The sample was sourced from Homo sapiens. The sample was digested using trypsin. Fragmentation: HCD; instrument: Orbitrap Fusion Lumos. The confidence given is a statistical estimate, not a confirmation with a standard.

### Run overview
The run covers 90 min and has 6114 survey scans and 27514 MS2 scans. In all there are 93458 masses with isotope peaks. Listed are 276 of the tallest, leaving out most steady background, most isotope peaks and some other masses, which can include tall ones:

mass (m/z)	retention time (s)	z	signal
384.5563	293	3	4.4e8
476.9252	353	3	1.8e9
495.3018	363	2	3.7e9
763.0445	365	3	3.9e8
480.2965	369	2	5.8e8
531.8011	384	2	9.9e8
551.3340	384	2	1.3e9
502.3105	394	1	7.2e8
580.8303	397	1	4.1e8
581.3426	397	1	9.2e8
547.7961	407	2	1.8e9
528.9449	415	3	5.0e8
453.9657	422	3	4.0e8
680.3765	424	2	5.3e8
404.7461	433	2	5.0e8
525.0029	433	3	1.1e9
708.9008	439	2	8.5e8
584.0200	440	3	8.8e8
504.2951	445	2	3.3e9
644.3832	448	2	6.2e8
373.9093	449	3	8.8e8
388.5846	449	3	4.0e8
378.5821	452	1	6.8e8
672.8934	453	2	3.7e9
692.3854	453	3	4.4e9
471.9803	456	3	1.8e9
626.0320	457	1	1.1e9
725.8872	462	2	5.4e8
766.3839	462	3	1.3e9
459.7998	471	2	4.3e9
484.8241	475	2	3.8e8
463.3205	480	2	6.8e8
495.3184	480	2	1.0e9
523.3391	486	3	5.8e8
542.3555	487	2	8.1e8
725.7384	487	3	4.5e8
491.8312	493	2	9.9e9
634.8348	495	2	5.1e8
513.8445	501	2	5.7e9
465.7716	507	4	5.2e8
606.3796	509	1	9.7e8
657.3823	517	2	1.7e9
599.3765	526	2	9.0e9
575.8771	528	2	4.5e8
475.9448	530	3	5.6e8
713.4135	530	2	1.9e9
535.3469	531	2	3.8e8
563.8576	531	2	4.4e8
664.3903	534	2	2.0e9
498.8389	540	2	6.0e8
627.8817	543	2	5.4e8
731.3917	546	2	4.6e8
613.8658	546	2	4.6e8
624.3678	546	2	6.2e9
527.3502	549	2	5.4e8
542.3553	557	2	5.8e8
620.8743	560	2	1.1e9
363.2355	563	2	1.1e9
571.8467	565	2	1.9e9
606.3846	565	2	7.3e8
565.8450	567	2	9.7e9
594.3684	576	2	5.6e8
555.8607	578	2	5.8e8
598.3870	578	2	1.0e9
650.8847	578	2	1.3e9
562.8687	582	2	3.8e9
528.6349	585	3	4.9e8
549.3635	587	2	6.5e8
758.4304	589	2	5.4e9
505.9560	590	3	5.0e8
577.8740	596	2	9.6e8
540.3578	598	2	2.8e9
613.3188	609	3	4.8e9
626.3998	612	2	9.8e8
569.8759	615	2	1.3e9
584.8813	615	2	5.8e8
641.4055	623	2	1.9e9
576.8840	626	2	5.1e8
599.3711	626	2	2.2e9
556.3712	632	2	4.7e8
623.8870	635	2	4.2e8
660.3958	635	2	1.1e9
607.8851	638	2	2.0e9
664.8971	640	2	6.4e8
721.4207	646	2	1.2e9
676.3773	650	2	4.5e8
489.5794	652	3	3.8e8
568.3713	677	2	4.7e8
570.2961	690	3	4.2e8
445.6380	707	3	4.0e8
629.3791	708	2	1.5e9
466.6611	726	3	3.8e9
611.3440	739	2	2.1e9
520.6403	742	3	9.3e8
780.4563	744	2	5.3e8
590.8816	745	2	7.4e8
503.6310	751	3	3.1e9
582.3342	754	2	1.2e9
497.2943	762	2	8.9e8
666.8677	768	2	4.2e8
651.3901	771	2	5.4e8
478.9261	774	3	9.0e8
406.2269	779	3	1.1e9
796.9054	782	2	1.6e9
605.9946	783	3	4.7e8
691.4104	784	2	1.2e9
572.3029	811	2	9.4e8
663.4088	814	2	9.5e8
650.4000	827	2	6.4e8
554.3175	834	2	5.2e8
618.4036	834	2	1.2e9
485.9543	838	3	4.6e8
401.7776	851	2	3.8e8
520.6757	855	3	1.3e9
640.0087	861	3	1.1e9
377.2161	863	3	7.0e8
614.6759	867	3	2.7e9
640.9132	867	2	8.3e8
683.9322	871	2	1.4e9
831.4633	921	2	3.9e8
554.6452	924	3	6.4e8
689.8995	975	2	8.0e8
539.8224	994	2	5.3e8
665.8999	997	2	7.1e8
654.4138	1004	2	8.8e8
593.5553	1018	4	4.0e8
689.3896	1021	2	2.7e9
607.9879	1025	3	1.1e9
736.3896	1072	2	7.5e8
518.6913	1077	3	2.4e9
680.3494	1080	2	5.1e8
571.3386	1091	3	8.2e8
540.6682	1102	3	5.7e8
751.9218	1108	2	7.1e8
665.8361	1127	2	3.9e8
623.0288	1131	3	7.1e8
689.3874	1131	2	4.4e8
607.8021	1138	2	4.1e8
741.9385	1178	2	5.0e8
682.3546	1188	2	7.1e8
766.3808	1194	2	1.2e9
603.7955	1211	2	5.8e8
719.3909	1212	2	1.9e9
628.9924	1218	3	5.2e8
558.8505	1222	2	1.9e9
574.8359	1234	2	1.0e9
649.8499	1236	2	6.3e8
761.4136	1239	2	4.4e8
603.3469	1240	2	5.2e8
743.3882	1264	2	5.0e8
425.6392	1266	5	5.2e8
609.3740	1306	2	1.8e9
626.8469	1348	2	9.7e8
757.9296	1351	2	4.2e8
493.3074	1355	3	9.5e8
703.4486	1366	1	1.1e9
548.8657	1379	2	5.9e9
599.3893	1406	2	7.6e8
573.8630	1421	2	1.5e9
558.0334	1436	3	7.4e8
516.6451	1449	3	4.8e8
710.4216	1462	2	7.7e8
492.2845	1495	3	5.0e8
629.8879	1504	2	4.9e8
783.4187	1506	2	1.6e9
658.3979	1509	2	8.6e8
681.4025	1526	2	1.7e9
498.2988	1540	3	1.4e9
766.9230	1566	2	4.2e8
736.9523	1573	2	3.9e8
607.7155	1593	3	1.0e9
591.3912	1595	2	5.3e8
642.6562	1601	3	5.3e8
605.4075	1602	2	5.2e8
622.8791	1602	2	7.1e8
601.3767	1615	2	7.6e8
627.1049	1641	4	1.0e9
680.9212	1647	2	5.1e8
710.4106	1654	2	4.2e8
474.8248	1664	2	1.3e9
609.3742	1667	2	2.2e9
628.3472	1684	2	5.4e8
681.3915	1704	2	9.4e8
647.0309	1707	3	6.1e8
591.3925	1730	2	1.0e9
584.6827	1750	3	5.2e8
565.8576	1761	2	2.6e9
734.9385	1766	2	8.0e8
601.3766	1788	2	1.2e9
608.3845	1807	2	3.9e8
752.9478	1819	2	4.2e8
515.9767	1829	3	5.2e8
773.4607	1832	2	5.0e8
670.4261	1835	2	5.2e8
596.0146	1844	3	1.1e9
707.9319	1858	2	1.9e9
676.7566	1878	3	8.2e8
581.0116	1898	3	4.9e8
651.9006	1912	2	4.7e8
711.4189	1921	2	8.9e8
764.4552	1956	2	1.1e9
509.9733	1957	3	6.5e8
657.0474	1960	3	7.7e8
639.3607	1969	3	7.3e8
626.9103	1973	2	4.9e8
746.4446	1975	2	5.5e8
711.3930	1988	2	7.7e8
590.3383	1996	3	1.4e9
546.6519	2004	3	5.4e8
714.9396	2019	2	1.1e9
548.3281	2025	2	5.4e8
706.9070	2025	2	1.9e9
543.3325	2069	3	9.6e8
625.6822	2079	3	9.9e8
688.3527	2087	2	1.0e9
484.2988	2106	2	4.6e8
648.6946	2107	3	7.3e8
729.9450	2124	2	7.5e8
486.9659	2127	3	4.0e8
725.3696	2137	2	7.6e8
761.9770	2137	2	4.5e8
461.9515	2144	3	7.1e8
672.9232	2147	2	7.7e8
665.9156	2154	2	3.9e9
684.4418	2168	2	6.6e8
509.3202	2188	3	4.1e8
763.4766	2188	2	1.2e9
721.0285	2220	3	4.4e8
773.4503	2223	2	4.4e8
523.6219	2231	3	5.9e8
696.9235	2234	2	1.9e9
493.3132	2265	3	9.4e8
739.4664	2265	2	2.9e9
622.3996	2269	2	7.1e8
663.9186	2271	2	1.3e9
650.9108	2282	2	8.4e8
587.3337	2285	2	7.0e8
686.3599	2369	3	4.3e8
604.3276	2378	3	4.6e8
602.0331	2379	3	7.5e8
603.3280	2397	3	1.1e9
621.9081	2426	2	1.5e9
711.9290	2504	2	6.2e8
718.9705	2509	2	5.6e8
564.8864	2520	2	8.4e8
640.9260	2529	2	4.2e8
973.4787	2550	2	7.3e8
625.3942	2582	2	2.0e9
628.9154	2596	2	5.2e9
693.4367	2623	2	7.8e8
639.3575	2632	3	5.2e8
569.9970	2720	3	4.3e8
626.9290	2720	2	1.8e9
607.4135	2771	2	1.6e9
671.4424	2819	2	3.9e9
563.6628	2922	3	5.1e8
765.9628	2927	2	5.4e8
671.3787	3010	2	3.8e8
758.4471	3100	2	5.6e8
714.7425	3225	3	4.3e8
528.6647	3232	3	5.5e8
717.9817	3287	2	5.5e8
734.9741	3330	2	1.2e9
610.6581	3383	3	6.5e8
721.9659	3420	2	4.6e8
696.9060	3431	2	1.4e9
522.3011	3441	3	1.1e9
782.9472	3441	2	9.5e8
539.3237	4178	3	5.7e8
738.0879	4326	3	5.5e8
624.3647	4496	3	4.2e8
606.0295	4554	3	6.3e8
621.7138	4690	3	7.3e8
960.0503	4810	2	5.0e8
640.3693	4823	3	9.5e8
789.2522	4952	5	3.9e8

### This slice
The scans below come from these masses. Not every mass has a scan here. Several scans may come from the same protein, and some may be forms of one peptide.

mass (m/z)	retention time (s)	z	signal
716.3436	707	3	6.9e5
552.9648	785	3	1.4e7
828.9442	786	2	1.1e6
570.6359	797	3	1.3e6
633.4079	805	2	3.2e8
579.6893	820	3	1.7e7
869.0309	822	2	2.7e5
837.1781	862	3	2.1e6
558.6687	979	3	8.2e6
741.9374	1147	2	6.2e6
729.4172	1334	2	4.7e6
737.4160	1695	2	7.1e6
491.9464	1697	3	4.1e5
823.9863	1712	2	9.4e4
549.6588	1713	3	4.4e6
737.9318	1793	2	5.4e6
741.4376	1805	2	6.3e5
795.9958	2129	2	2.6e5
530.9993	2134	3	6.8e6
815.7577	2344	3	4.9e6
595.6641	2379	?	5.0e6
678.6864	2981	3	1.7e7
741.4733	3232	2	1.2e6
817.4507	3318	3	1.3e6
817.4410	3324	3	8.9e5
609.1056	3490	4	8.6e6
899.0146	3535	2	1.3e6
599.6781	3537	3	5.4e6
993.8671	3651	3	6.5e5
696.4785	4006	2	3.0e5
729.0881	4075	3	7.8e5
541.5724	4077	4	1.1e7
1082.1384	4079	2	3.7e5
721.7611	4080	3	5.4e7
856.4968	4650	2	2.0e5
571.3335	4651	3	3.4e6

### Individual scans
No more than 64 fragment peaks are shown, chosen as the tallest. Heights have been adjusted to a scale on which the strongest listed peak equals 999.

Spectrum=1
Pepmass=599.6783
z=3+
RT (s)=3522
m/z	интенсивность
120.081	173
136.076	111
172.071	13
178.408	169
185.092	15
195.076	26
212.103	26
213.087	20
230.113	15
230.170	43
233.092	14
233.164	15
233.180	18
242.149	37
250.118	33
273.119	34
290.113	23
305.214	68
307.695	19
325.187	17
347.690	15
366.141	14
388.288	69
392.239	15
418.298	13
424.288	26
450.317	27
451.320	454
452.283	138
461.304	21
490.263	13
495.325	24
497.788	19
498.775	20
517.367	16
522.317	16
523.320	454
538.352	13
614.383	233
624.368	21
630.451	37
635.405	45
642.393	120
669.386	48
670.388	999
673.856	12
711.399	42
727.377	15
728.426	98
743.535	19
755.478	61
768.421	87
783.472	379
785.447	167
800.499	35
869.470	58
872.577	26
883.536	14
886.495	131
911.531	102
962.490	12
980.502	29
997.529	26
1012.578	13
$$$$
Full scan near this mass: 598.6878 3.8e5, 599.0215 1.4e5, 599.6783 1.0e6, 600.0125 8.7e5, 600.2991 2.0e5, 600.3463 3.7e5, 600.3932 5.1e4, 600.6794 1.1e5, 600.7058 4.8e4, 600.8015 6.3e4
Fragment assignments:
| m/z | ion |
|---|---|
| 670.388 | b3 |
| 451.320 | y1 |
| 523.320 | b2 |
| 783.472 | b4 |
| 614.383 | y2 |
| 120.081 | F immonium |
| 785.447 | y4 |
| 452.283 | b1 |
| 886.495 | y5 |
| 642.393 | a3 |
| 136.076 | Y immonium |
| 911.531 | b5 |
| 728.426 | y3 |
| 768.421 | y4-NH3 |
| 305.214 | cleaved tag |
| 755.478 | a4 |
| 869.470 | y5-NH3 |
| 711.399 | y3-NH3 |
| 242.149 | int. LQ |
| 273.119 | int. TGN |
| 212.103 | int. QT-H2O |
| 424.288 | a1 |
| 997.529 | y6-NH3 |
| 495.325 | a2 |
| 498.775 | y6-H2O++ |
| 307.695 | y2++ |
| 230.113 | int. QT |
| 883.536 | a5 |
| 1012.578 | b6 |
| 172.071 | int. GN |
| 490.263 | int. FLQT |
Matches:
* (+304.21)-FAFLQTGNYK(+304.21): 0.99
Protein: Leucine-rich PPR motif-containing protein, mitochondrial (LRPPRC, P42704)

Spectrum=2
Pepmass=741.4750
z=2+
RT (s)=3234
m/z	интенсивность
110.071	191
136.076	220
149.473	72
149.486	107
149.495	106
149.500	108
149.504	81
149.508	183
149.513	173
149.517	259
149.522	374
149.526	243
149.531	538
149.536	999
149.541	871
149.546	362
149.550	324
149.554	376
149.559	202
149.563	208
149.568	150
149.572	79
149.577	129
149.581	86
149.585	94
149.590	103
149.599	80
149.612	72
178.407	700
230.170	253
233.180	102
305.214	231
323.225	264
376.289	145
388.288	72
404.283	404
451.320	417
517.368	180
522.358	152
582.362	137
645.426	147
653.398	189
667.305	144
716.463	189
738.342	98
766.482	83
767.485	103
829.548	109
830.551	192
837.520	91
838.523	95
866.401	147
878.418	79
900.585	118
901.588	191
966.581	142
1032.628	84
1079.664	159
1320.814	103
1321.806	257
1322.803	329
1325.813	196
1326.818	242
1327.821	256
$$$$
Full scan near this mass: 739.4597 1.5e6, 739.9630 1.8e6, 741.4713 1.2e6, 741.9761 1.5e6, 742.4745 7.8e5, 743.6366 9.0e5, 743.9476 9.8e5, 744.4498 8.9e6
Fragment assignments:
| m/z | ion |
|---|---|
| 451.320 | y1 |
| 404.283 | b1 |
| 305.214 | cleaved tag |
| 653.398 | y3 |
| 716.463 | b4 |
| 517.368 | b2 |
| 645.426 | b3 |
| 376.289 | a1 |
| 582.362 | y2 |
| 900.585 | b6 |
| 829.548 | b5 |
| 838.523 | y5 13C |
| 837.520 | y5 |
| 766.482 | y4 |
Matches:
* (+304.21)-VIQALAMK(+304.21): 0.99
Protein: Leucine-rich PPR motif-containing protein, mitochondrial (LRPPRC, P42704)

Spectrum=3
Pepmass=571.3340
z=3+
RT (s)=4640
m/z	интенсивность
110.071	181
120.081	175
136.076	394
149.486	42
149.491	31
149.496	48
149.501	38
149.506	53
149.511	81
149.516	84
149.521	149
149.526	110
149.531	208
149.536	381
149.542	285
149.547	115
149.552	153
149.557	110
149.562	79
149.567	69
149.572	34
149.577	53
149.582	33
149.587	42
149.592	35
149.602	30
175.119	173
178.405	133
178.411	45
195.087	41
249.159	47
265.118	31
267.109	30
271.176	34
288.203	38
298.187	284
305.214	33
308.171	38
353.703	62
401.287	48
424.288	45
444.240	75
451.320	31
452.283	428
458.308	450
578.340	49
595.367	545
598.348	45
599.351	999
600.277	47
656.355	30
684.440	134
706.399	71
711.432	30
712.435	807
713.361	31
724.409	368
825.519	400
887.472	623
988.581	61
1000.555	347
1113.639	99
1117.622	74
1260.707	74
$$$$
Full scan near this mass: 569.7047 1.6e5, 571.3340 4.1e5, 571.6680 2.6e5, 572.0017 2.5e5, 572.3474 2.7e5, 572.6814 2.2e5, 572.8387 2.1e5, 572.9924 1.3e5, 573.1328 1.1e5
Fragment assignments:
| m/z | ion |
|---|---|
| 599.351 | b2 |
| 712.435 | b3 |
| 887.472 | y7 |
| 595.367 | y5 |
| 458.308 | y4 |
| 452.283 | b1 |
| 825.519 | b4 |
| 136.076 | Y immonium |
| 724.409 | y6 |
| 1000.555 | y8 |
| 298.187 | y5++ |
| 110.071 | H immonium |
| 120.081 | F immonium |
| 175.119 | y1 |
| 684.440 | a3 |
| 1113.639 | y9 |
| 444.240 | y7++ |
| 1260.707 | y10 |
| 1117.622 | b6 |
| 706.399 | y6-H2O |
| 353.703 | y6-H2O++ |
| 988.581 | b5 |
| 578.340 | y5-NH3 |
| 401.287 | y3 |
| 424.288 | a1 |
| 195.087 | int. HG |
| 288.203 | y2 |
| 308.171 | int. HGL |
| 271.176 | y2-NH3 |
| 305.214 | cleaved tag |
| 267.109 | int. EH |
| 656.355 | b8++ |
Matches:
* (+304.21)-FFILYEHGLLR: 0.99
Protein: Myosin phosphatase Rho-interacting protein (MPRIP, Q6WCQ1)

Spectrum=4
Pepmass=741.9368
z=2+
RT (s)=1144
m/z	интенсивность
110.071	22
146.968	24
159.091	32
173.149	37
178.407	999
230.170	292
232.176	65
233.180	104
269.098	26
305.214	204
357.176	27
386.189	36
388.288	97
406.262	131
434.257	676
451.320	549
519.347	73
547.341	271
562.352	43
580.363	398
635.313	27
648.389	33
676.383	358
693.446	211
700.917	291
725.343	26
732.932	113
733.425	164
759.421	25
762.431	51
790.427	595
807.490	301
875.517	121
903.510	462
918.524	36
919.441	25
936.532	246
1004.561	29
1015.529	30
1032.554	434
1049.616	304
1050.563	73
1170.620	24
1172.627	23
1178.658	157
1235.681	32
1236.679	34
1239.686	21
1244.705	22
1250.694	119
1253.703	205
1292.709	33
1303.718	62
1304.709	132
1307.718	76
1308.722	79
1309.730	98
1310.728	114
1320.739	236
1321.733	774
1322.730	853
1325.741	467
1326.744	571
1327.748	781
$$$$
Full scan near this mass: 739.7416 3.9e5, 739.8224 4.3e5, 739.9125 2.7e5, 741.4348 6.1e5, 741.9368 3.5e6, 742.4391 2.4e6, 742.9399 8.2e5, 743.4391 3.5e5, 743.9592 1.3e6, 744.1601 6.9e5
Fragment assignments:
| m/z | ion |
|---|---|
| 434.257 | b1 |
| 790.427 | b4 |
| 451.320 | y1 |
| 903.510 | b5 |
| 1032.554 | b6 |
| 580.363 | y2 |
| 676.383 | b3 |
| 1049.616 | y6 |
| 807.490 | y4 |
| 547.341 | b2 |
| 936.532 | y5 |
| 693.446 | y3 |
| 305.214 | cleaved tag |
| 733.425 | p-NH3++ |
| 406.262 | a1 |
| 875.517 | a5 |
| 732.932 | p-H2O++ |
| 519.347 | a2 |
| 762.431 | a4 |
| 562.352 | y2-H2O |
| 918.524 | y5-H2O |
| 648.389 | a3 |
| 1015.529 | b6-NH3 |
| 1004.561 | a6 |
| 357.176 | int. IEN |
Matches:
* (+304.21)-EIENLEK(+304.21): 0.50
* (+304.21)-EIENIEK(+304.21): 0.50
Protein: STE20-like serine/threonine-protein kinase (SLK, Q9H2G2) (or a close relative)

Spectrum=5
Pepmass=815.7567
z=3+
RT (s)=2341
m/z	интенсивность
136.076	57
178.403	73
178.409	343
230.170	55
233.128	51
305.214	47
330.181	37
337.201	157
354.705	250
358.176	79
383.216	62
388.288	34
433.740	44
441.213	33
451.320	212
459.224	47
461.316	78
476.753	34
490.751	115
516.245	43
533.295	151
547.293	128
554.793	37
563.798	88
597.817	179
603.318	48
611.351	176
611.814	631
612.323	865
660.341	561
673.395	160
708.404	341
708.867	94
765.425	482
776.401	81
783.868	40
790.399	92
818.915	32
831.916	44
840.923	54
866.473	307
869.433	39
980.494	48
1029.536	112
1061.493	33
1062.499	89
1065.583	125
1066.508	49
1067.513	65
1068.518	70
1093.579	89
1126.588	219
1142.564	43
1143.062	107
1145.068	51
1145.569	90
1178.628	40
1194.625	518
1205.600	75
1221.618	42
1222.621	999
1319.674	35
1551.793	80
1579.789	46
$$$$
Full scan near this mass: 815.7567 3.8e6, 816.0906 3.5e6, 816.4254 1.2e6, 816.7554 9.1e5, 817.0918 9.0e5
Fragment assignments: none made
Matches: no peptide assigned

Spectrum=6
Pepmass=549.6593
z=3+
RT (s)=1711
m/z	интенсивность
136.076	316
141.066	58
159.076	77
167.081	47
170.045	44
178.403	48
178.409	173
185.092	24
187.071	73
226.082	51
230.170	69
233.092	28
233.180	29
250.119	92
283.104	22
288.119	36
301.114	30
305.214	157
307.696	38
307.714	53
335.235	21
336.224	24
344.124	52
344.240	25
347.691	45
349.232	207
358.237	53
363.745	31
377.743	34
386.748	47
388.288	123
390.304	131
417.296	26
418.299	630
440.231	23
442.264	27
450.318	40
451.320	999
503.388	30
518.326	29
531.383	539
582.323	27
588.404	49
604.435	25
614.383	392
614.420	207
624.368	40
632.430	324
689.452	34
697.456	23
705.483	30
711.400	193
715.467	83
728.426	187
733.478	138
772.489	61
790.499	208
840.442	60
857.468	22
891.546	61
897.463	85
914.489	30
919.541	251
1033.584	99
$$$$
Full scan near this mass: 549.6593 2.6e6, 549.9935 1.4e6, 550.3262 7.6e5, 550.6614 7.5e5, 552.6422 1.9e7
Fragment assignments:
| m/z | ion |
|---|---|
| 451.320 | y1 |
| 418.299 | b1 |
| 531.383 | b2 |
| 614.383 | y2 |
| 632.430 | b3 |
| 136.076 | Y immonium |
| 919.541 | b6 |
| 790.499 | b5 |
| 614.420 | b3-H2O |
| 711.400 | y3-NH3 |
| 728.426 | y3 |
| 305.214 | cleaved tag |
| 733.478 | b4 |
| 390.304 | a1 |
| 1033.584 | b7 |
| 897.463 | y5-NH3 |
| 715.467 | b4-H2O |
| 159.076 | int. TG |
| 187.071 | int. GE |
| 891.546 | a6 |
| 772.489 | b5-H2O |
| 840.442 | y4-NH3 |
| 141.066 | int. TG-H2O |
| 307.696 | y2++ |
| 288.119 | int. TGE |
| 301.114 | int. GEN |
| 705.483 | a4 |
| 503.388 | a2 |
| 914.489 | y5 |
| 604.435 | a3 |
| 283.104 | int. GEN-H2O |
| 857.468 | y4 |
Matches:
* (+304.21)-ILTTGENYK(+304.21): 0.99
Protein: Baculoviral IAP repeat-containing protein 2 (BIRC2, Q13490)

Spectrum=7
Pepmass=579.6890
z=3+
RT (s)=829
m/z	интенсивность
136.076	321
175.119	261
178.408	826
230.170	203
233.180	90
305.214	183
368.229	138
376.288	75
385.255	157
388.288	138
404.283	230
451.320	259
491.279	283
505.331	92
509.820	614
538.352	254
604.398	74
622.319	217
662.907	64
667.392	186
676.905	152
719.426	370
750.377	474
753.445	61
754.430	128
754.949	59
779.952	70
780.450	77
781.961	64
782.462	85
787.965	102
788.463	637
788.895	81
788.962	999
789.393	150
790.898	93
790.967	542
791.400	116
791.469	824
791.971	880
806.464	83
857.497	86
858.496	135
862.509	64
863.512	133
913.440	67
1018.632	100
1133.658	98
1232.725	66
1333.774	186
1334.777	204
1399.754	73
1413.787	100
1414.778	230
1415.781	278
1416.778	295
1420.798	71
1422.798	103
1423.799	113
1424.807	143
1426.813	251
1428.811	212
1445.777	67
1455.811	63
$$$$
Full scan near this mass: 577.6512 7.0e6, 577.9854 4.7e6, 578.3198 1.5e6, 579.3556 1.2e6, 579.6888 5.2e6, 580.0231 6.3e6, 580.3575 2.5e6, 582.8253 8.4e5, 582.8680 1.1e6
Fragment assignments:
| m/z | ion |
|---|---|
| 509.820 | y6++ |
| 719.426 | b4 |
| 175.119 | y1 |
| 404.283 | b1 |
| 1334.777 | y9 13C |
| 1333.774 | y9 |
| 667.392 | y9++ |
| 305.214 | cleaved tag |
| 385.255 | y3 |
| 676.905 | b7++ |
| 368.229 | y3-NH3 |
| 1018.632 | y6 |
| 1133.658 | y7 |
| 505.331 | b2 |
| 806.464 | b5 |
| 376.288 | a1 |
| 604.398 | b3 |
| 1232.725 | y8 |
Matches:
* (+304.21)-VTVDSNK(+304.21)PIR: 0.99
Protein: STE20-like serine/threonine-protein kinase (SLK, Q9H2G2)

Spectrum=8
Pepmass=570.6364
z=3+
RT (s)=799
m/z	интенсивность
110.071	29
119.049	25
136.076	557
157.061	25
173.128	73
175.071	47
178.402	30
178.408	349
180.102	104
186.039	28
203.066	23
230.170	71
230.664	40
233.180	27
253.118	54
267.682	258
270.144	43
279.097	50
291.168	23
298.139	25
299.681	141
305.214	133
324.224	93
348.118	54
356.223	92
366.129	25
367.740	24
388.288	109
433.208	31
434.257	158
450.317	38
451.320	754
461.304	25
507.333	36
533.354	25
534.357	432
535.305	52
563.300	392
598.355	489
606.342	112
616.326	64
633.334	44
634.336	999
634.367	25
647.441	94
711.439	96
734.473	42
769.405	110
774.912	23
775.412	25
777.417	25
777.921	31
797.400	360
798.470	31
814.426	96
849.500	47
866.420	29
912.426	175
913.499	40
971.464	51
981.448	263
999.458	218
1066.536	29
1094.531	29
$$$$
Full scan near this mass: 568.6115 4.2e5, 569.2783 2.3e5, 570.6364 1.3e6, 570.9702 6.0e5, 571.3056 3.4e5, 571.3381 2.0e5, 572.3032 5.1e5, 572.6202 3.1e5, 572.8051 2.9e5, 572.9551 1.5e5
Fragment assignments:
| m/z | ion |
|---|---|
| 634.336 | b3 |
| 451.320 | y1 |
| 136.076 | Y immonium |
| 598.355 | y2 |
| 534.357 | y2-CH4SO |
| 563.300 | b2 |
| 797.400 | b4 |
| 981.448 | b6-H2O |
| 267.682 | y2-CH4SO++ |
| 999.458 | b6 |
| 912.426 | b5 |
| 434.257 | b1 |
| 299.681 | y2++ |
| 305.214 | cleaved tag |
| 606.342 | a3 |
| 769.405 | a4 |
| 711.439 | y3 |
| 647.441 | y3-CH4SO |
| 324.224 | y3-CH4SO++ |
| 356.223 | y3++ |
| 616.326 | b3-H2O |
| 348.118 | int. YN(+0.98)S-H2O |
| 535.305 | a2 |
| 971.464 | a6 |
| 279.097 | int. YN(+0.98) |
| 175.071 | int. N(+0.98)S-CO |
| 849.500 | y5-CH4SO |
| 734.473 | y4-CH4SO |
| 913.499 | y5 |
| 798.470 | y4 |
| 1094.531 | b7-H2O |
| 366.129 | int. YN(+0.98)S |
| 203.066 | int. N(+0.98)S |
| 291.168 | y2-NH3++ |
Matches:
* (+304.21)-EEAYN(+0.98)SLM(+15.99)K(+304.21): 0.99
Protein: Leucine-rich PPR motif-containing protein, mitochondrial (LRPPRC, P42704)

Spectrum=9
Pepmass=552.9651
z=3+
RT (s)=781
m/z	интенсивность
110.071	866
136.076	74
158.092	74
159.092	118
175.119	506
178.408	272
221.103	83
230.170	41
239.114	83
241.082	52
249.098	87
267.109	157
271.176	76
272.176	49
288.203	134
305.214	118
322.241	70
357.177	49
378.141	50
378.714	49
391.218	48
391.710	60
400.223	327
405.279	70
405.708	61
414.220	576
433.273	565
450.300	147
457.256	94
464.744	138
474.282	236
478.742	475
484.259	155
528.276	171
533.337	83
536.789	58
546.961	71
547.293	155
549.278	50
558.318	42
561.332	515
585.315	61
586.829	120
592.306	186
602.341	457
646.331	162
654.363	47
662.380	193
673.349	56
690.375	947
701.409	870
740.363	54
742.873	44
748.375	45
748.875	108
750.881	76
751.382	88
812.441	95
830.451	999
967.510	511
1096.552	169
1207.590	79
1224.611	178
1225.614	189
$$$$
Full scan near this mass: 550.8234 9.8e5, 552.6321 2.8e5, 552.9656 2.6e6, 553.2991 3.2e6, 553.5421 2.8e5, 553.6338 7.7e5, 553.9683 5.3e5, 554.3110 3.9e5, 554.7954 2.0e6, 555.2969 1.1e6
Fragment assignments:
| m/z | ion |
|---|---|
| 830.451 | y6 |
| 690.375 | b3 |
| 701.409 | y5 |
| 110.071 | H immonium |
| 414.220 | b4++ |
| 433.273 | b1 |
| 561.332 | b2 |
| 967.510 | y7 |
| 175.119 | y1 |
| 478.742 | b5++ |
| 602.341 | y4 |
| 474.282 | y3 |
| 662.380 | a3 |
| 1225.614 | y9 13C |
| 592.306 | b7++ |
| 1224.611 | y9 |
| 528.276 | b6++ |
| 1096.552 | y8 |
| 267.109 | int. EH |
| 547.293 | p-NH3+++ |
| 484.259 | y7++ |
| 288.203 | y2 |
| 305.214 | cleaved tag |
| 159.092 | W immonium |
| 812.441 | y6-H2O |
| 457.256 | y3-NH3 |
| 249.098 | int. EH-H2O |
| 239.114 | int. EH-CO |
| 533.337 | a2 |
| 1207.590 | y9-NH3 |
| 271.176 | y2-NH3 |
| 158.092 | y1-NH3 |
| 546.961 | p-H2O+++ |
| 405.279 | a1 |
| 405.708 | b4-NH3++ |
| 585.315 | y4-NH3 |
| 673.349 | b3-NH3 |
| 357.177 | int. EVQ |
Matches:
* (+304.21)-QQEHEVQWLR: 0.99
Protein: TNF receptor-associated factor 2 (TRAF2, Q12933)

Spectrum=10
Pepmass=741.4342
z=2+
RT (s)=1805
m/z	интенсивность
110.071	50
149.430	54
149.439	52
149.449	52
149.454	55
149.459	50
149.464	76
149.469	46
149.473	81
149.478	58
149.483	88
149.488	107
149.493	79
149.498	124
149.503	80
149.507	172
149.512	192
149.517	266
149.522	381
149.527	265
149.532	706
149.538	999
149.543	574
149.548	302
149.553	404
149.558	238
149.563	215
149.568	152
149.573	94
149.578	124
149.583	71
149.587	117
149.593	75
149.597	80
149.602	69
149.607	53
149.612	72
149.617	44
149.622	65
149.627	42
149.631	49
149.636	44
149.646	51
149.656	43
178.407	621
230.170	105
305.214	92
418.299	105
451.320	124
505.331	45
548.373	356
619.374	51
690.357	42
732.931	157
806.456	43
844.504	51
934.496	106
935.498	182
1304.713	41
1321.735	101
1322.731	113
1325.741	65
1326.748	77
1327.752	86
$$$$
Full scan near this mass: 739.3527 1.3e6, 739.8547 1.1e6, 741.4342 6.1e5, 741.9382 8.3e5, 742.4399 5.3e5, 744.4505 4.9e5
Fragment assignments:
| m/z | ion |
|---|---|
| 548.373 | y2 |
| 451.320 | y1 |
| 934.496 | b5 |
| 418.299 | b1 |
| 305.214 | cleaved tag |
| 619.374 | b3 |
| 505.331 | b2 |
Matches:
* (+304.21)-LSNWEPK(+304.21): 0.90
Protein: Baculoviral IAP repeat-containing protein 2 (BIRC2, Q13490) (or a close relative)

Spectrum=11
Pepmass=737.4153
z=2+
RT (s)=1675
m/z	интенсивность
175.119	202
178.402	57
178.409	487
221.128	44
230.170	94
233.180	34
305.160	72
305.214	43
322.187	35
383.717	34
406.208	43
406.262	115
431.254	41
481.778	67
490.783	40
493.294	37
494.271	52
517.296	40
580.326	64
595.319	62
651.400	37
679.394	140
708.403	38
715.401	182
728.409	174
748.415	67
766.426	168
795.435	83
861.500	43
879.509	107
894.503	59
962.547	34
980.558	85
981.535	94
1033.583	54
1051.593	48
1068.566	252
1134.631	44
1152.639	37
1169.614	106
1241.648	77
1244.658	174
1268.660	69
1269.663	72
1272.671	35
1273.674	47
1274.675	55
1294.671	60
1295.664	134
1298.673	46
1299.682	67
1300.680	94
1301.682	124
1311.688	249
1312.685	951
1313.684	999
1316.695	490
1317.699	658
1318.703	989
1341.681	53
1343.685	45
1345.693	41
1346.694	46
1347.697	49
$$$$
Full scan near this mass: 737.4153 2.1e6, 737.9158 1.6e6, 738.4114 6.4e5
Fragment assignments:
| m/z | ion |
|---|---|
| 1068.566 | y10 |
| 175.119 | y1 |
| 728.409 | p-H2O++ |
| 766.426 | b5 |
| 679.394 | b4 |
| 406.262 | b1 |
| 879.509 | b6 |
| 981.535 | y9 |
| 980.558 | b7 |
| 795.435 | y7 |
| 305.160 | y2-NH3 |
| 748.415 | b5-H2O |
| 580.326 | b3 |
| 595.319 | y5 |
| 894.503 | y8 |
| 1033.583 | b8-H2O |
| 494.271 | y4 |
| 1051.593 | b8 |
| 1134.631 | b9-H2O |
| 406.208 | y3-NH3 |
| 861.500 | b6-H2O |
| 305.214 | cleaved tag |
| 708.403 | y6 |
| 1152.639 | b9 |
| 651.400 | a4 |
| 493.294 | b2 |
| 322.187 | y2 |
| 962.547 | b7-H2O |
Matches:
* (+304.21)-TSSVSLTATFR: 0.99
Protein: Zinc finger CCCH-type antiviral protein 1 (ZC3HAV1, Q7Z2W4)

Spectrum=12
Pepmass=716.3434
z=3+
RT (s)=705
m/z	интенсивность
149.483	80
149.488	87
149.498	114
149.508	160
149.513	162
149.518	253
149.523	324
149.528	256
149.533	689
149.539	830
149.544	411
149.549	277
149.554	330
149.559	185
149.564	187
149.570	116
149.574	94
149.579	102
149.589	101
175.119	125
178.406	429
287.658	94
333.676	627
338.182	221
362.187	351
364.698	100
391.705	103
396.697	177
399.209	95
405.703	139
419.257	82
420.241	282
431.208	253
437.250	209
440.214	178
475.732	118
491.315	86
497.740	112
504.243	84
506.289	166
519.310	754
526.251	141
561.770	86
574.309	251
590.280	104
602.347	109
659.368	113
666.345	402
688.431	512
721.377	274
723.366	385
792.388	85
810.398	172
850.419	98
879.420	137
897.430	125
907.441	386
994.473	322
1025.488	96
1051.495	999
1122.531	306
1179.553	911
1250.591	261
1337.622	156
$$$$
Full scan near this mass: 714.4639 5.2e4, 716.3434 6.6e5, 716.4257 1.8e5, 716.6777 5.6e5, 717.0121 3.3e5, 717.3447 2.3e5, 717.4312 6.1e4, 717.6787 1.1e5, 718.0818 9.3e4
Fragment assignments:
| m/z | ion |
|---|---|
| 1051.495 | y9 |
| 1179.553 | y11 |
| 519.310 | b2 |
| 666.345 | b3 |
| 907.441 | y7 |
| 723.366 | b4 |
| 994.473 | y8 |
| 1122.531 | y10 |
| 420.241 | b1 |
| 721.377 | y5 |
| 1250.591 | y12 |
| 574.309 | y4 |
| 338.182 | y2 |
| 437.250 | y3 |
| 810.398 | b5 |
| 1337.622 | y13 |
| 526.251 | y9++ |
| 879.420 | b6-H2O |
| 897.430 | b6 |
| 175.119 | y1 |
| 659.368 | b4-CH4SO |
| 497.740 | y8++ |
| 602.347 | b3-CH4SO |
| 590.280 | y11++ |
| 850.419 | y6 |
| 1025.488 | b8 |
| 287.658 | y4++ |
| 491.315 | a2 |
| 561.770 | y10++ |
| 792.388 | b5-H2O |
Matches:
* (+304.21)-DVM(+15.99)GSSAGAGSGEFHVYR: 0.99
Protein: PRKR-interacting protein 1 (PRKRIP1, Q9H875)

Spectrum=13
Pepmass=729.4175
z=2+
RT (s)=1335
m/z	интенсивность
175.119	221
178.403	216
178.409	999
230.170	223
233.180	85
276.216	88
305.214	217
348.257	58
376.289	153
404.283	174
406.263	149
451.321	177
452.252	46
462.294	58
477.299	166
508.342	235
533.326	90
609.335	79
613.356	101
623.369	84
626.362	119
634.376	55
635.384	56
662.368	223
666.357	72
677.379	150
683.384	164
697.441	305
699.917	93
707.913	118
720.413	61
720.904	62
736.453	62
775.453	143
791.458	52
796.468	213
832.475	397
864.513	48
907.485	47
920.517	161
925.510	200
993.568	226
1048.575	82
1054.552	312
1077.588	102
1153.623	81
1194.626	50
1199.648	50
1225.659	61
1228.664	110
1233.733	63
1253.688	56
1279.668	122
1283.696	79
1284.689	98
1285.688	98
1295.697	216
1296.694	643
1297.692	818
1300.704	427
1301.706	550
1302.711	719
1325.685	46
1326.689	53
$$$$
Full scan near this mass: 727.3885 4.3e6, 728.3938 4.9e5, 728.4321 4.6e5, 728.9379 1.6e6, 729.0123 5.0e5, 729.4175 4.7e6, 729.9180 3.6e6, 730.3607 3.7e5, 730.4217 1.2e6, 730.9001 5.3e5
Fragment assignments:
| m/z | ion |
|---|---|
| 832.475 | b5 |
| 1054.552 | y10 |
| 662.368 | b3 |
| 175.119 | y1 |
| 305.214 | cleaved tag |
| 796.468 | y8 |
| 925.510 | y9 |
| 404.283 | b1 |
| 683.384 | y7 |
| 376.289 | a1 |
| 775.453 | b4 |
| 626.362 | y6 |
| 533.326 | b2 |
| 609.335 | y6-NH3 |
| 666.357 | y7-NH3 |
| 720.904 | p-NH3++ |
| 720.413 | p-H2O++ |
| 634.376 | a3 |
| 452.252 | int. PPSAV |
Matches:
* (+304.21)-VEELGPPSAVR: 0.99
Protein: PHD finger protein 1 (PHF1, O43189)

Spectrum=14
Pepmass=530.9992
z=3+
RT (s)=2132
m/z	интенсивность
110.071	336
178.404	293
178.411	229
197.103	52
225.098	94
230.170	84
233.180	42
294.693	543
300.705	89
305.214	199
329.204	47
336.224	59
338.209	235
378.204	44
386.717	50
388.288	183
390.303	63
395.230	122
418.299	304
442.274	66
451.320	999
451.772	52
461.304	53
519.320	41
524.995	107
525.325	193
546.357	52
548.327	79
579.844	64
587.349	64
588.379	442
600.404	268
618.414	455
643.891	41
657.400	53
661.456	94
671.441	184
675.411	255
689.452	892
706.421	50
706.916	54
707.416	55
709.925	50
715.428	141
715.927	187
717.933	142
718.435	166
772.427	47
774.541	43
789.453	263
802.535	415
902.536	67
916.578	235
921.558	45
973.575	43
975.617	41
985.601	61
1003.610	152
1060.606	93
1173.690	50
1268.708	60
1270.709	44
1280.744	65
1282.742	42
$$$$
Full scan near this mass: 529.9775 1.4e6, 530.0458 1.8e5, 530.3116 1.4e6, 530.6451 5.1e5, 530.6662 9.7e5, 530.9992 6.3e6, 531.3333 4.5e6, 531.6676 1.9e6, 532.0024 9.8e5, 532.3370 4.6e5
Fragment assignments:
| m/z | ion |
|---|---|
| 451.320 | y1 |
| 689.452 | b4 |
| 294.693 | y2++ |
| 618.414 | b3 |
| 588.379 | y2 |
| 802.535 | b5 |
| 110.071 | H immonium |
| 418.299 | b1 |
| 600.404 | b3-H2O |
| 789.453 | y4 |
| 675.411 | y3 |
| 916.578 | b6 |
| 338.209 | y3++ |
| 305.214 | cleaved tag |
| 525.325 | p-NH3+++ |
| 671.441 | b4-H2O |
| 1003.610 | b7 |
| 395.230 | y4++ |
| 524.995 | p-H2O+++ |
| 225.098 | int. SH |
| 661.456 | a4 |
| 1060.606 | y7 |
| 902.536 | y5 |
| 587.349 | y8++ |
| 390.303 | a1 |
| 985.601 | b7-H2O |
| 657.400 | y3-H2O |
| 197.103 | int. SH-CO |
| 451.772 | y5++ |
| 1173.690 | y8 |
| 386.717 | y4-NH3++ |
| 772.427 | y4-NH3 |
| 329.204 | y3-H2O++ |
| 774.541 | a5 |
| 973.575 | y6 |
| 975.617 | a7 |
Matches:
* (+304.21)-LLSALNSHK(+304.21): 0.99
Protein: PHD finger protein 1 (PHF1, O43189)

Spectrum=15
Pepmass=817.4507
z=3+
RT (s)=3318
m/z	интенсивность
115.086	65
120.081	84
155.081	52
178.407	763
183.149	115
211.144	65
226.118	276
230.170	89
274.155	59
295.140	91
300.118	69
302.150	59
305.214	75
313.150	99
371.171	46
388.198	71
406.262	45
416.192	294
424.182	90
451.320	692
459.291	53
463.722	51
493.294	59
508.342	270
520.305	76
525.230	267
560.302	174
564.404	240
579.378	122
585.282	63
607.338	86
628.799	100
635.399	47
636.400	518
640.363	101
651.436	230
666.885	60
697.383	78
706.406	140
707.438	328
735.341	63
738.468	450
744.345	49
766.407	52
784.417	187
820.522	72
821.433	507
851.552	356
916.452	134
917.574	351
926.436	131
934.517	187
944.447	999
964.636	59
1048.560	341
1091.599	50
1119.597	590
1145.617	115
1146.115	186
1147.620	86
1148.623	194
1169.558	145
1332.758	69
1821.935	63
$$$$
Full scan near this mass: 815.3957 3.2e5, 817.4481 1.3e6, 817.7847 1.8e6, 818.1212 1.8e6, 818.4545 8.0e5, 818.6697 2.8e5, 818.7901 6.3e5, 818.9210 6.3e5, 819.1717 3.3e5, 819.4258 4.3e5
Fragment assignments:
| m/z | ion |
|---|---|
| 944.447 | b6 |
| 451.320 | y1 |
| 738.468 | y4 |
| 851.552 | y5 |
| 564.404 | y2 |
| 651.436 | y3 |
| 784.417 | b5 |
| 1169.558 | b8 |
| 916.452 | a6 |
| 926.436 | b6-H2O |
| 640.363 | b3 |
| 313.150 | int. PQS |
| 295.140 | int. PQS-H2O |
| 120.081 | F immonium |
| 697.383 | b4 |
| 305.214 | cleaved tag |
| 964.636 | y6 |
| 493.294 | b2 |
| 766.407 | b5-H2O |
| 406.262 | b1 |
Matches:
* (+304.21)-TSFGSC(+57.02)PQSETIISSLK(+304.21): 0.90
Protein: Fanconi anemia group J protein (BRIP1, Q9BX63)

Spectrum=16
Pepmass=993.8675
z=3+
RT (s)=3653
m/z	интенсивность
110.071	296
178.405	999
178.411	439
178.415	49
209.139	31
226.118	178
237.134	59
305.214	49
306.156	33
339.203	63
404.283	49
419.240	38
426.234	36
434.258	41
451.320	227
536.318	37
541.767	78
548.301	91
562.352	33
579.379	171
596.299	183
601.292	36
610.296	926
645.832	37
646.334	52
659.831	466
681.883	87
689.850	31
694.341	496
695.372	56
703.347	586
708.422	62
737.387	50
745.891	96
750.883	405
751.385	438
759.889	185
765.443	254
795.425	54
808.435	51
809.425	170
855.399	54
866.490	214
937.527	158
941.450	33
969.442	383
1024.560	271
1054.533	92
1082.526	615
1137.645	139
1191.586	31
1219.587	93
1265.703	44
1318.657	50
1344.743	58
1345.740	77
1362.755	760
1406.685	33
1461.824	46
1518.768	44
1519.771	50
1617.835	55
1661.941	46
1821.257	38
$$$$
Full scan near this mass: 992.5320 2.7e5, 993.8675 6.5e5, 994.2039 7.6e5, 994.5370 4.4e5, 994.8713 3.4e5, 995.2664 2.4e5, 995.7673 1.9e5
Fragment assignments:
| m/z | ion |
|---|---|
| 610.296 | b7++ |
| 1362.755 | y10 |
| 1082.526 | b6 |
| 703.347 | b9++ |
| 694.341 | b9-H2O++ |
| 659.831 | b8++ |
| 751.385 | b10-H2O++ 13C |
| 750.883 | b10-H2O++ |
| 969.442 | b5 |
| 110.071 | H immonium |
| 1024.560 | y7 |
| 765.443 | y4 |
| 451.320 | y1 |
| 866.490 | y5 |
| 759.889 | b10++ |
| 226.118 | int. PQ |
| 579.379 | y2 |
| 809.425 | b11++ |
| 937.527 | y6 |
| 1137.645 | y8 |
| 1219.587 | b7 |
| 1054.533 | a6 |
| 548.301 | b2 |
| 681.883 | y10++ |
| 1345.740 | y10-NH3 |
| 339.203 | int. PQL |
| 708.422 | y3 |
| 237.134 | int. HV |
| 1344.743 | y10-H2O |
| 695.372 | b3 |
| 1617.835 | b11 |
| 855.399 | b4 |
| 1318.657 | b8 |
| 1519.771 | b10 13C |
| 305.214 | cleaved tag |
| 1461.824 | y11 |
| 1661.941 | y13 |
| 1265.703 | y9 |
| 1518.768 | b10 |
| 434.258 | b1 |
| 426.234 | int. PQLS |
| 601.292 | b7-H2O++ |
| 562.352 | y2-NH3 |
| 941.450 | a5 |
| 209.139 | int. HV-CO |
| 1191.586 | a7 |
Matches:
* (+304.21)-ENFC(+57.02)NIHVSLVPQLSATGEQK(+304.21): 0.99
Protein: CTP synthase 2 (CTPS2, Q9NRF8)

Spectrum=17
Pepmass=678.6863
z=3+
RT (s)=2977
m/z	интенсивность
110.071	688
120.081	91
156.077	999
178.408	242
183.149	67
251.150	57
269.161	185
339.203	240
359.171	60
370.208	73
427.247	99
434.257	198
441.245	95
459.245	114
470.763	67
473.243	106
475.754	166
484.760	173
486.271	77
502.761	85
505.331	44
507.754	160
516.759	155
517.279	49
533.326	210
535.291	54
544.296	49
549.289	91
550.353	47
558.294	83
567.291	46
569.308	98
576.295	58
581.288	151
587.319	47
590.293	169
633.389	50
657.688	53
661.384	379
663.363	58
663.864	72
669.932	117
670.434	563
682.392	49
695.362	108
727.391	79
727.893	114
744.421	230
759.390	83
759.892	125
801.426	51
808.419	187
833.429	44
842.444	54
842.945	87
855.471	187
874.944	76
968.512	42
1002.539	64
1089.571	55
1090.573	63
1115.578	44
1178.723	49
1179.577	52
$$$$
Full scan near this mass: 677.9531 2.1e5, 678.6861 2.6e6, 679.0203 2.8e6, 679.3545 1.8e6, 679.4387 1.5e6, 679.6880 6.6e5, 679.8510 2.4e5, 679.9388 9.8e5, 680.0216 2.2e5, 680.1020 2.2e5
Fragment assignments:
| m/z | ion |
|---|---|
| 156.077 | y1 |
| 110.071 | H immonium |
| 661.384 | b3 |
| 339.203 | int. PLQ |
| 744.421 | b4-CH4SO |
| 533.326 | b2 |
| 434.257 | b1 |
| 808.419 | b4 |
| 855.471 | y7 |
| 269.161 | y2 |
| 590.293 | b7++ |
| 507.754 | b6-H2O++ |
| 516.759 | b6++ |
| 581.288 | b7-H2O++ |
| 759.892 | b10++ 13C |
| 695.362 | b9++ |
| 473.243 | b5++ |
| 120.081 | F immonium |
| 759.390 | b10++ |
| 486.271 | int. FPLQ |
| 874.944 | b12-NH3++ |
| 370.208 | y3 |
| 1002.539 | y8 |
| 1090.573 | y9 13C |
| 251.150 | y2-H2O |
| 1089.571 | y9 |
| 1179.577 | b7 |
| 633.389 | a3 |
| 517.279 | y4 |
| 587.319 | int. PLQFT |
| 1115.578 | b7-CH4SO |
| 505.331 | a2 |
| 968.512 | b6-CH4SO |
Matches:
* (+304.21)-EVQM(+15.99)HSFPLQFTLH: 0.99
Protein: Leucine-rich PPR motif-containing protein, mitochondrial (LRPPRC, P42704)

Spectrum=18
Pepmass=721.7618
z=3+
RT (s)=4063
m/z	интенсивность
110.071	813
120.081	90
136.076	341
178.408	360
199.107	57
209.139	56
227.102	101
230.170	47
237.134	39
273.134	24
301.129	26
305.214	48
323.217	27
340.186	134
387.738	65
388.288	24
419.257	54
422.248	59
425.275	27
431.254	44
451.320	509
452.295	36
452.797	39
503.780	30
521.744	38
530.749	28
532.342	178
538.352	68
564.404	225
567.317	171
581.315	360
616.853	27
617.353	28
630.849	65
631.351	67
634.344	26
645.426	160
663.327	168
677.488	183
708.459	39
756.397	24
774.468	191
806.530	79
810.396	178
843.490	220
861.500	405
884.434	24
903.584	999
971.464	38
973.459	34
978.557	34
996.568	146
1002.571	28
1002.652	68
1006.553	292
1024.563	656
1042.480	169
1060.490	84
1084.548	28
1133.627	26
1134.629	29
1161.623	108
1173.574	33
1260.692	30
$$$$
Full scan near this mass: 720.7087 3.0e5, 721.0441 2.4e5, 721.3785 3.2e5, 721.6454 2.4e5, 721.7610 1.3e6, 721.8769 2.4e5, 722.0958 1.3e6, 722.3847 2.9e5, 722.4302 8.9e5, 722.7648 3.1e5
Fragment assignments:
| m/z | ion |
|---|---|
| 903.584 | y5 |
| 110.071 | H immonium |
| 1024.563 | b6 |
| 451.320 | y1 |
| 861.500 | b5 |
| 581.315 | b7++ |
| 136.076 | Y immonium |
| 1006.553 | b6-H2O |
| 564.404 | y2 |
| 843.490 | b5-H2O |
| 774.468 | b4 |
| 677.488 | y3 |
| 532.342 | b2 |
| 645.426 | b3 |
| 996.568 | a6 |
| 340.186 | int. PEL |
| 1161.623 | b7 |
| 227.102 | int. PE |
| 806.530 | y4 |
| 1002.652 | y6 |
| 631.351 | b8++ 13C |
| 630.849 | b8++ |
| 199.107 | int. PE-CO |
| 209.139 | int. HV-CO |
| 419.257 | b1 |
| 305.214 | cleaved tag |
| 237.134 | int. HV |
| 452.797 | y5++ 13C |
| 452.295 | y5++ |
| 1260.692 | b8 |
| 1134.629 | a7 13C |
| 301.129 | int. YH |
| 1133.627 | a7 |
| 273.134 | int. YH-CO |
Matches:
* (+304.21)-NLLESYHVPELIK(+304.21): 0.99
Protein: Leucine-rich PPR motif-containing protein, mitochondrial (LRPPRC, P42704)

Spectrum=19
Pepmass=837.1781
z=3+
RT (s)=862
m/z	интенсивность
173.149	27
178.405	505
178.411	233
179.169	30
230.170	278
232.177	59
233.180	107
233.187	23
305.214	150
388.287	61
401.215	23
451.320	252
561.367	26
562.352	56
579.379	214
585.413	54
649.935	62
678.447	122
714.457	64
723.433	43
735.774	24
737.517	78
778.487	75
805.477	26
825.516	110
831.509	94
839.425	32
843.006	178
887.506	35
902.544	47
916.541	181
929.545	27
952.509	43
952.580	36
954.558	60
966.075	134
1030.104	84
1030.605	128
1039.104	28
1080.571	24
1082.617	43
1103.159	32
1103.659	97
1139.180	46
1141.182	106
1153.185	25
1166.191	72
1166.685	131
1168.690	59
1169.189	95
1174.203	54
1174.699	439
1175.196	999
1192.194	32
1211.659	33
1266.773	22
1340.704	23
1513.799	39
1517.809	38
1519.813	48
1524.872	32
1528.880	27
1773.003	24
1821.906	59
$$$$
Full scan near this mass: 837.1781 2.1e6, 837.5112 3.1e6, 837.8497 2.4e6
Fragment assignments:
| m/z | ion |
|---|---|
| 451.320 | y1 |
| 579.379 | y2 |
| 916.541 | b7++ |
| 843.006 | b6++ |
| 305.214 | cleaved tag |
| 966.075 | b8++ |
| 1030.605 | b9++ 13C |
| 678.447 | y3 |
| 825.516 | y4 |
| 831.509 | p-NH3+++ |
| 1030.104 | b9++ |
| 737.517 | b1 |
| 778.487 | b5++ |
| 714.457 | b4++ |
| 649.935 | b3++ |
| 954.558 | y5 |
| 562.352 | y2-NH3 |
| 585.413 | b2++ |
| 1082.617 | y6 |
| 1211.659 | y7 |
| 561.367 | y2-H2O |
| 1773.003 | y9 |
| 1340.704 | y8 |
Matches:
* (+304.21)-K(+304.21)K(+304.21)EEQEFVQK(+304.21): 0.99
Protein: a variant or close relative of STE20-like serine/threonine-protein kinase (SLK, Q9H2G2)

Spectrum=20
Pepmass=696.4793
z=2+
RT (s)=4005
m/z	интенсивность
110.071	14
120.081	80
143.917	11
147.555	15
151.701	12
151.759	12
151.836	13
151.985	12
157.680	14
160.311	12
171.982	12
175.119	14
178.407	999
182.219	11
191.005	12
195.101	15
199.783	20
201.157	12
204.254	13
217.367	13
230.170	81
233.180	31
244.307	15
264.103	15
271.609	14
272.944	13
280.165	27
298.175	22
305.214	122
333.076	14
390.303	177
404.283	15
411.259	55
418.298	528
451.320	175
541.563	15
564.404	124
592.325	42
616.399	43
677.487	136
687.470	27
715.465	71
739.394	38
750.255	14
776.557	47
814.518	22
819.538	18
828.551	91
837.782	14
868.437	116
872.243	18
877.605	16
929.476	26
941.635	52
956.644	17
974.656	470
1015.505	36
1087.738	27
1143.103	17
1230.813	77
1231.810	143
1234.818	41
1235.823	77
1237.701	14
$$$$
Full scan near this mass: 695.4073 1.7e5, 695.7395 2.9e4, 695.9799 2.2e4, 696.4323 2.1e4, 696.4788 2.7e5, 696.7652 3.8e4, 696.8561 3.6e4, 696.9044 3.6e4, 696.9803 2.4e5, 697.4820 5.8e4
Fragment assignments:
| m/z | ion |
|---|---|
| 418.298 | b1 |
| 974.656 | y6 |
| 390.303 | a1 |
| 451.320 | y1 |
| 677.487 | y3 |
| 564.404 | y2 |
| 305.214 | cleaved tag |
| 828.551 | b5 |
| 715.465 | b4 |
| 411.259 | int. PTVL |
| 941.635 | b6 |
| 776.557 | y4 |
| 616.399 | b3 |
| 687.470 | p-H2O++ |
| 280.165 | int. PTV-H2O |
| 298.175 | int. PTV |
| 956.644 | y6-H2O |
| 877.605 | y5 |
Matches:
* (+304.21)-LPTVLLK(+304.21): 0.80
* (+304.21)-LPTVLIK(+304.21): 0.20
Protein: U3 small nucleolar ribonucleoprotein protein IMP3 (IMP3, Q9NV31) (or a close relative)

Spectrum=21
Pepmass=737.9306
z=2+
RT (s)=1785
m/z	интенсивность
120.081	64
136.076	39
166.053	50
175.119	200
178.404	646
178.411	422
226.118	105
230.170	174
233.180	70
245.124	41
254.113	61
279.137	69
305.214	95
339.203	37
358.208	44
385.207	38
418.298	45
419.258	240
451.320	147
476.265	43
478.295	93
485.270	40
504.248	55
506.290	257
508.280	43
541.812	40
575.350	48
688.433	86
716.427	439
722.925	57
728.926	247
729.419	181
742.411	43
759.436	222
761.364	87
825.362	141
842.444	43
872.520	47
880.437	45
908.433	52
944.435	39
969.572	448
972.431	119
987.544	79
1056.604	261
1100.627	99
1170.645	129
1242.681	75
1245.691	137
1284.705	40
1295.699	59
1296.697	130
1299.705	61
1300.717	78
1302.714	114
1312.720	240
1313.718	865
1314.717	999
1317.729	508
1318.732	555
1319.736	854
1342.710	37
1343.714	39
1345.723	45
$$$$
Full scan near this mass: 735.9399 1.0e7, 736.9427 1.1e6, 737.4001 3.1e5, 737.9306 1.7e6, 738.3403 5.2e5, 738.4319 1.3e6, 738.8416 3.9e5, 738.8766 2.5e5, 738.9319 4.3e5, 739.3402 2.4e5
Fragment assignments:
| m/z | ion |
|---|---|
| 969.572 | y9 |
| 716.427 | b4 |
| 1056.604 | y10 |
| 506.290 | b2 |
| 728.926 | p-H2O++ |
| 419.258 | b1 |
| 759.436 | y7 |
| 175.119 | y1 |
| 729.419 | p-NH3++ |
| 1100.627 | b8 |
| 305.214 | cleaved tag |
| 478.295 | a2 |
| 688.433 | a4 |
| 987.544 | b7 |
| 575.350 | y5 |
| 872.520 | y8 |
| 358.208 | y3-NH3 |
| 742.411 | y7-NH3 |
| 245.124 | y2-NH3 |
| 385.207 | int. LPSS |
Matches:
* (+304.21)-NSPLPSSIISR: 0.99
Protein: Fanconi anemia group J protein (BRIP1, Q9BX63)

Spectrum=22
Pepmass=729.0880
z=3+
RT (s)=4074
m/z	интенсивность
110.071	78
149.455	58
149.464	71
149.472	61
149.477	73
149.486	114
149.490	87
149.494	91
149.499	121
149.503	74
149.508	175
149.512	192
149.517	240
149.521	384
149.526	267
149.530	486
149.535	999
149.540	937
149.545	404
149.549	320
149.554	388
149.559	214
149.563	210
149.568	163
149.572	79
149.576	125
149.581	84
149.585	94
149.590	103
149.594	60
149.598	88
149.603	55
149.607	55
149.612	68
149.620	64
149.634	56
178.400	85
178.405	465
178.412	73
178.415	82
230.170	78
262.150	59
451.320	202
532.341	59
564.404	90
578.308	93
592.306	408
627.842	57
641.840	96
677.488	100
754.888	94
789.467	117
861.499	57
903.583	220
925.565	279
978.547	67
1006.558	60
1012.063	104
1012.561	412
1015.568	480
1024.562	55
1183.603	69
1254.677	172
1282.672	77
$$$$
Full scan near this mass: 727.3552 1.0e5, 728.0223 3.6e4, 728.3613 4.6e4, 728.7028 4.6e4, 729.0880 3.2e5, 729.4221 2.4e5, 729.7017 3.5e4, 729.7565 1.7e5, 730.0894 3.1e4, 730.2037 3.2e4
Fragment assignments: none made
Matches: unidentified

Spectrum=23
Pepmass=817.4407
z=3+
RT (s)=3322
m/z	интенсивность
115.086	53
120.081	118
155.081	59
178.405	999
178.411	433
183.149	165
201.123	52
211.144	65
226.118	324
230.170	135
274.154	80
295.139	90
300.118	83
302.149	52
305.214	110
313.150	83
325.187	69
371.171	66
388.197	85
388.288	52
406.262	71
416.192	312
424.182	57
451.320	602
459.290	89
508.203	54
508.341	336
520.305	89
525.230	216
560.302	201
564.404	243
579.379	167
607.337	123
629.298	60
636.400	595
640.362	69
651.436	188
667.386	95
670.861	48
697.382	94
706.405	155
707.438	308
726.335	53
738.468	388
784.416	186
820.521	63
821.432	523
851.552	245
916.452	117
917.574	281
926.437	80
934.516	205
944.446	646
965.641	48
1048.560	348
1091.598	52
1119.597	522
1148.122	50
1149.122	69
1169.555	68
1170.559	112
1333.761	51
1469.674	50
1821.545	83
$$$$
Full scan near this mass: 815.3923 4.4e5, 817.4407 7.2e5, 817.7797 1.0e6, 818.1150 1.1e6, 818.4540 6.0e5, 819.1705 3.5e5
The same precursor as scan 15 and at about the same time. Shared peaks include that scan's b5, b6, b8, y1, y2, y3, y4 and y5.
Fragment assignments:
| m/z | ion |
|---|---|
| 944.446 | b6 |
| 451.320 | y1 |
| 738.468 | y4 |
| 851.552 | y5 |
| 564.404 | y2 |
| 651.436 | y3 |
| 784.416 | b5 |
| 120.081 | F immonium |
| 916.452 | a6 |
| 305.214 | cleaved tag |
| 697.382 | b4 |
| 295.139 | int. PQS-H2O |
| 313.150 | int. PQS |
| 926.437 | b6-H2O |
| 406.262 | b1 |
| 640.362 | b3 |
| 1169.555 | b8 |
Matches:
* (+304.21)-TSFGSC(+57.02)PQSETIISSLK(+304.21): 0.99
Protein: Fanconi anemia group J protein (BRIP1, Q9BX63)

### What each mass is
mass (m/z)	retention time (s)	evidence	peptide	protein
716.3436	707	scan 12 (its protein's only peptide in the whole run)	(+304.21)-DVM(+15.99)GSSAGAGSGEFHVYR	PRKRIP1 (rests on one peptide)
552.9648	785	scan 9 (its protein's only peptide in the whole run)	(+304.21)-QQEHEVQWLR	TRAF2 (rests on one peptide)
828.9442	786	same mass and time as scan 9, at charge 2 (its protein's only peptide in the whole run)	(+304.21)-QQEHEVQWLR	TRAF2 (rests on one peptide)
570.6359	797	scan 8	(+304.21)-EEAYN(+0.98)SLM(+15.99)K(+304.21)	LRPPRC
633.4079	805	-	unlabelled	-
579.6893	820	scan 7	(+304.21)-VTVDSNK(+304.21)PIR	SLK
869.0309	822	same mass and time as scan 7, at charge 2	(+304.21)-VTVDSNK(+304.21)PIR	SLK
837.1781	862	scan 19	(+304.21)-K(+304.21)K(+304.21)EEQEFVQK(+304.21)	a variant or close relative of SLK
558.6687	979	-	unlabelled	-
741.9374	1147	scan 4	(+304.21)-EIENLEK(+304.21) (I or L uncertain)	SLK (or a close relative)
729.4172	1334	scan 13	(+304.21)-VEELGPPSAVR	PHF1
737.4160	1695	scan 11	(+304.21)-TSSVSLTATFR	ZC3HAV1
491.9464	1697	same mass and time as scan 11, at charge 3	(+304.21)-TSSVSLTATFR	ZC3HAV1
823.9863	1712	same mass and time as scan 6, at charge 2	(+304.21)-ILTTGENYK(+304.21)	BIRC2
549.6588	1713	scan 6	(+304.21)-ILTTGENYK(+304.21)	BIRC2
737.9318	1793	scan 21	(+304.21)-NSPLPSSIISR	BRIP1
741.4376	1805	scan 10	(+304.21)-LSNWEPK(+304.21)	BIRC2 (or a close relative)
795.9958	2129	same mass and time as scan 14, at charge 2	(+304.21)-LLSALNSHK(+304.21)	PHF1
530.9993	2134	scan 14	(+304.21)-LLSALNSHK(+304.21)	PHF1
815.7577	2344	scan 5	unlabelled	-
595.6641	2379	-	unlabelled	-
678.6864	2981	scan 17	(+304.21)-EVQM(+15.99)HSFPLQFTLH	LRPPRC
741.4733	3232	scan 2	(+304.21)-VIQALAMK(+304.21)	LRPPRC
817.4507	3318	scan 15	(+304.21)-TSFGSC(+57.02)PQSETIISSLK(+304.21)	BRIP1
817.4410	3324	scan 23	(+304.21)-TSFGSC(+57.02)PQSETIISSLK(+304.21)	BRIP1
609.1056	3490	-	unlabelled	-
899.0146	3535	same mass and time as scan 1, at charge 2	(+304.21)-FAFLQTGNYK(+304.21)	LRPPRC
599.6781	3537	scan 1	(+304.21)-FAFLQTGNYK(+304.21)	LRPPRC
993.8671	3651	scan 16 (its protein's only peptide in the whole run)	(+304.21)-ENFC(+57.02)NIHVSLVPQLSATGEQK(+304.21)	CTPS2 (rests on one peptide)
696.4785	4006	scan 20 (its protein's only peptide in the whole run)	(+304.21)-LPTVLLK(+304.21) (I or L uncertain)	IMP3 (or a close relative) (rests on one peptide)
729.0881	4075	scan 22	unlabelled	-
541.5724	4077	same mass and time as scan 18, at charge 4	(+304.21)-NLLESYHVPELIK(+304.21)	LRPPRC
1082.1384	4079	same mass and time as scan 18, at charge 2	(+304.21)-NLLESYHVPELIK(+304.21)	LRPPRC
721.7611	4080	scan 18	(+304.21)-NLLESYHVPELIK(+304.21)	LRPPRC
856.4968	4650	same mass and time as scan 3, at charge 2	(+304.21)-FFILYEHGLLR	MPRIP
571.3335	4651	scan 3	(+304.21)-FFILYEHGLLR	MPRIP

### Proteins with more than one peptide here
- Scans 1, 2, 8, 17 and 18: 5 peptides of Leucine-rich PPR motif-containing protein, mitochondrial (LRPPRC, P42704). These scans cover residues 399-412, 628-640, 896-905, 1145-1152 and 1318-1326 of its 1394 residues.
- Scans 4, 7 and 19: 3 peptides of STE20-like serine/threonine-protein kinase (SLK, Q9H2G2) or of its close relatives.
- Scans 6 and 10: 2 peptides of Baculoviral IAP repeat-containing protein 2 (BIRC2, Q13490). These scans cover residues 227-233 and 417-425 of its 618 residues. 1 of the peptides could also come from a close relative.
- Scans 13 and 14: 2 peptides of PHD finger protein 1 (PHF1, O43189). These scans cover residues 305-313 and 384-394 of its 567 residues.
- Scans 15, 21 and 23: 2 peptides of Fanconi anemia group J protein (BRIP1, Q9BX63). These scans cover residues 955-965 and 1062-1078 of its 1249 residues.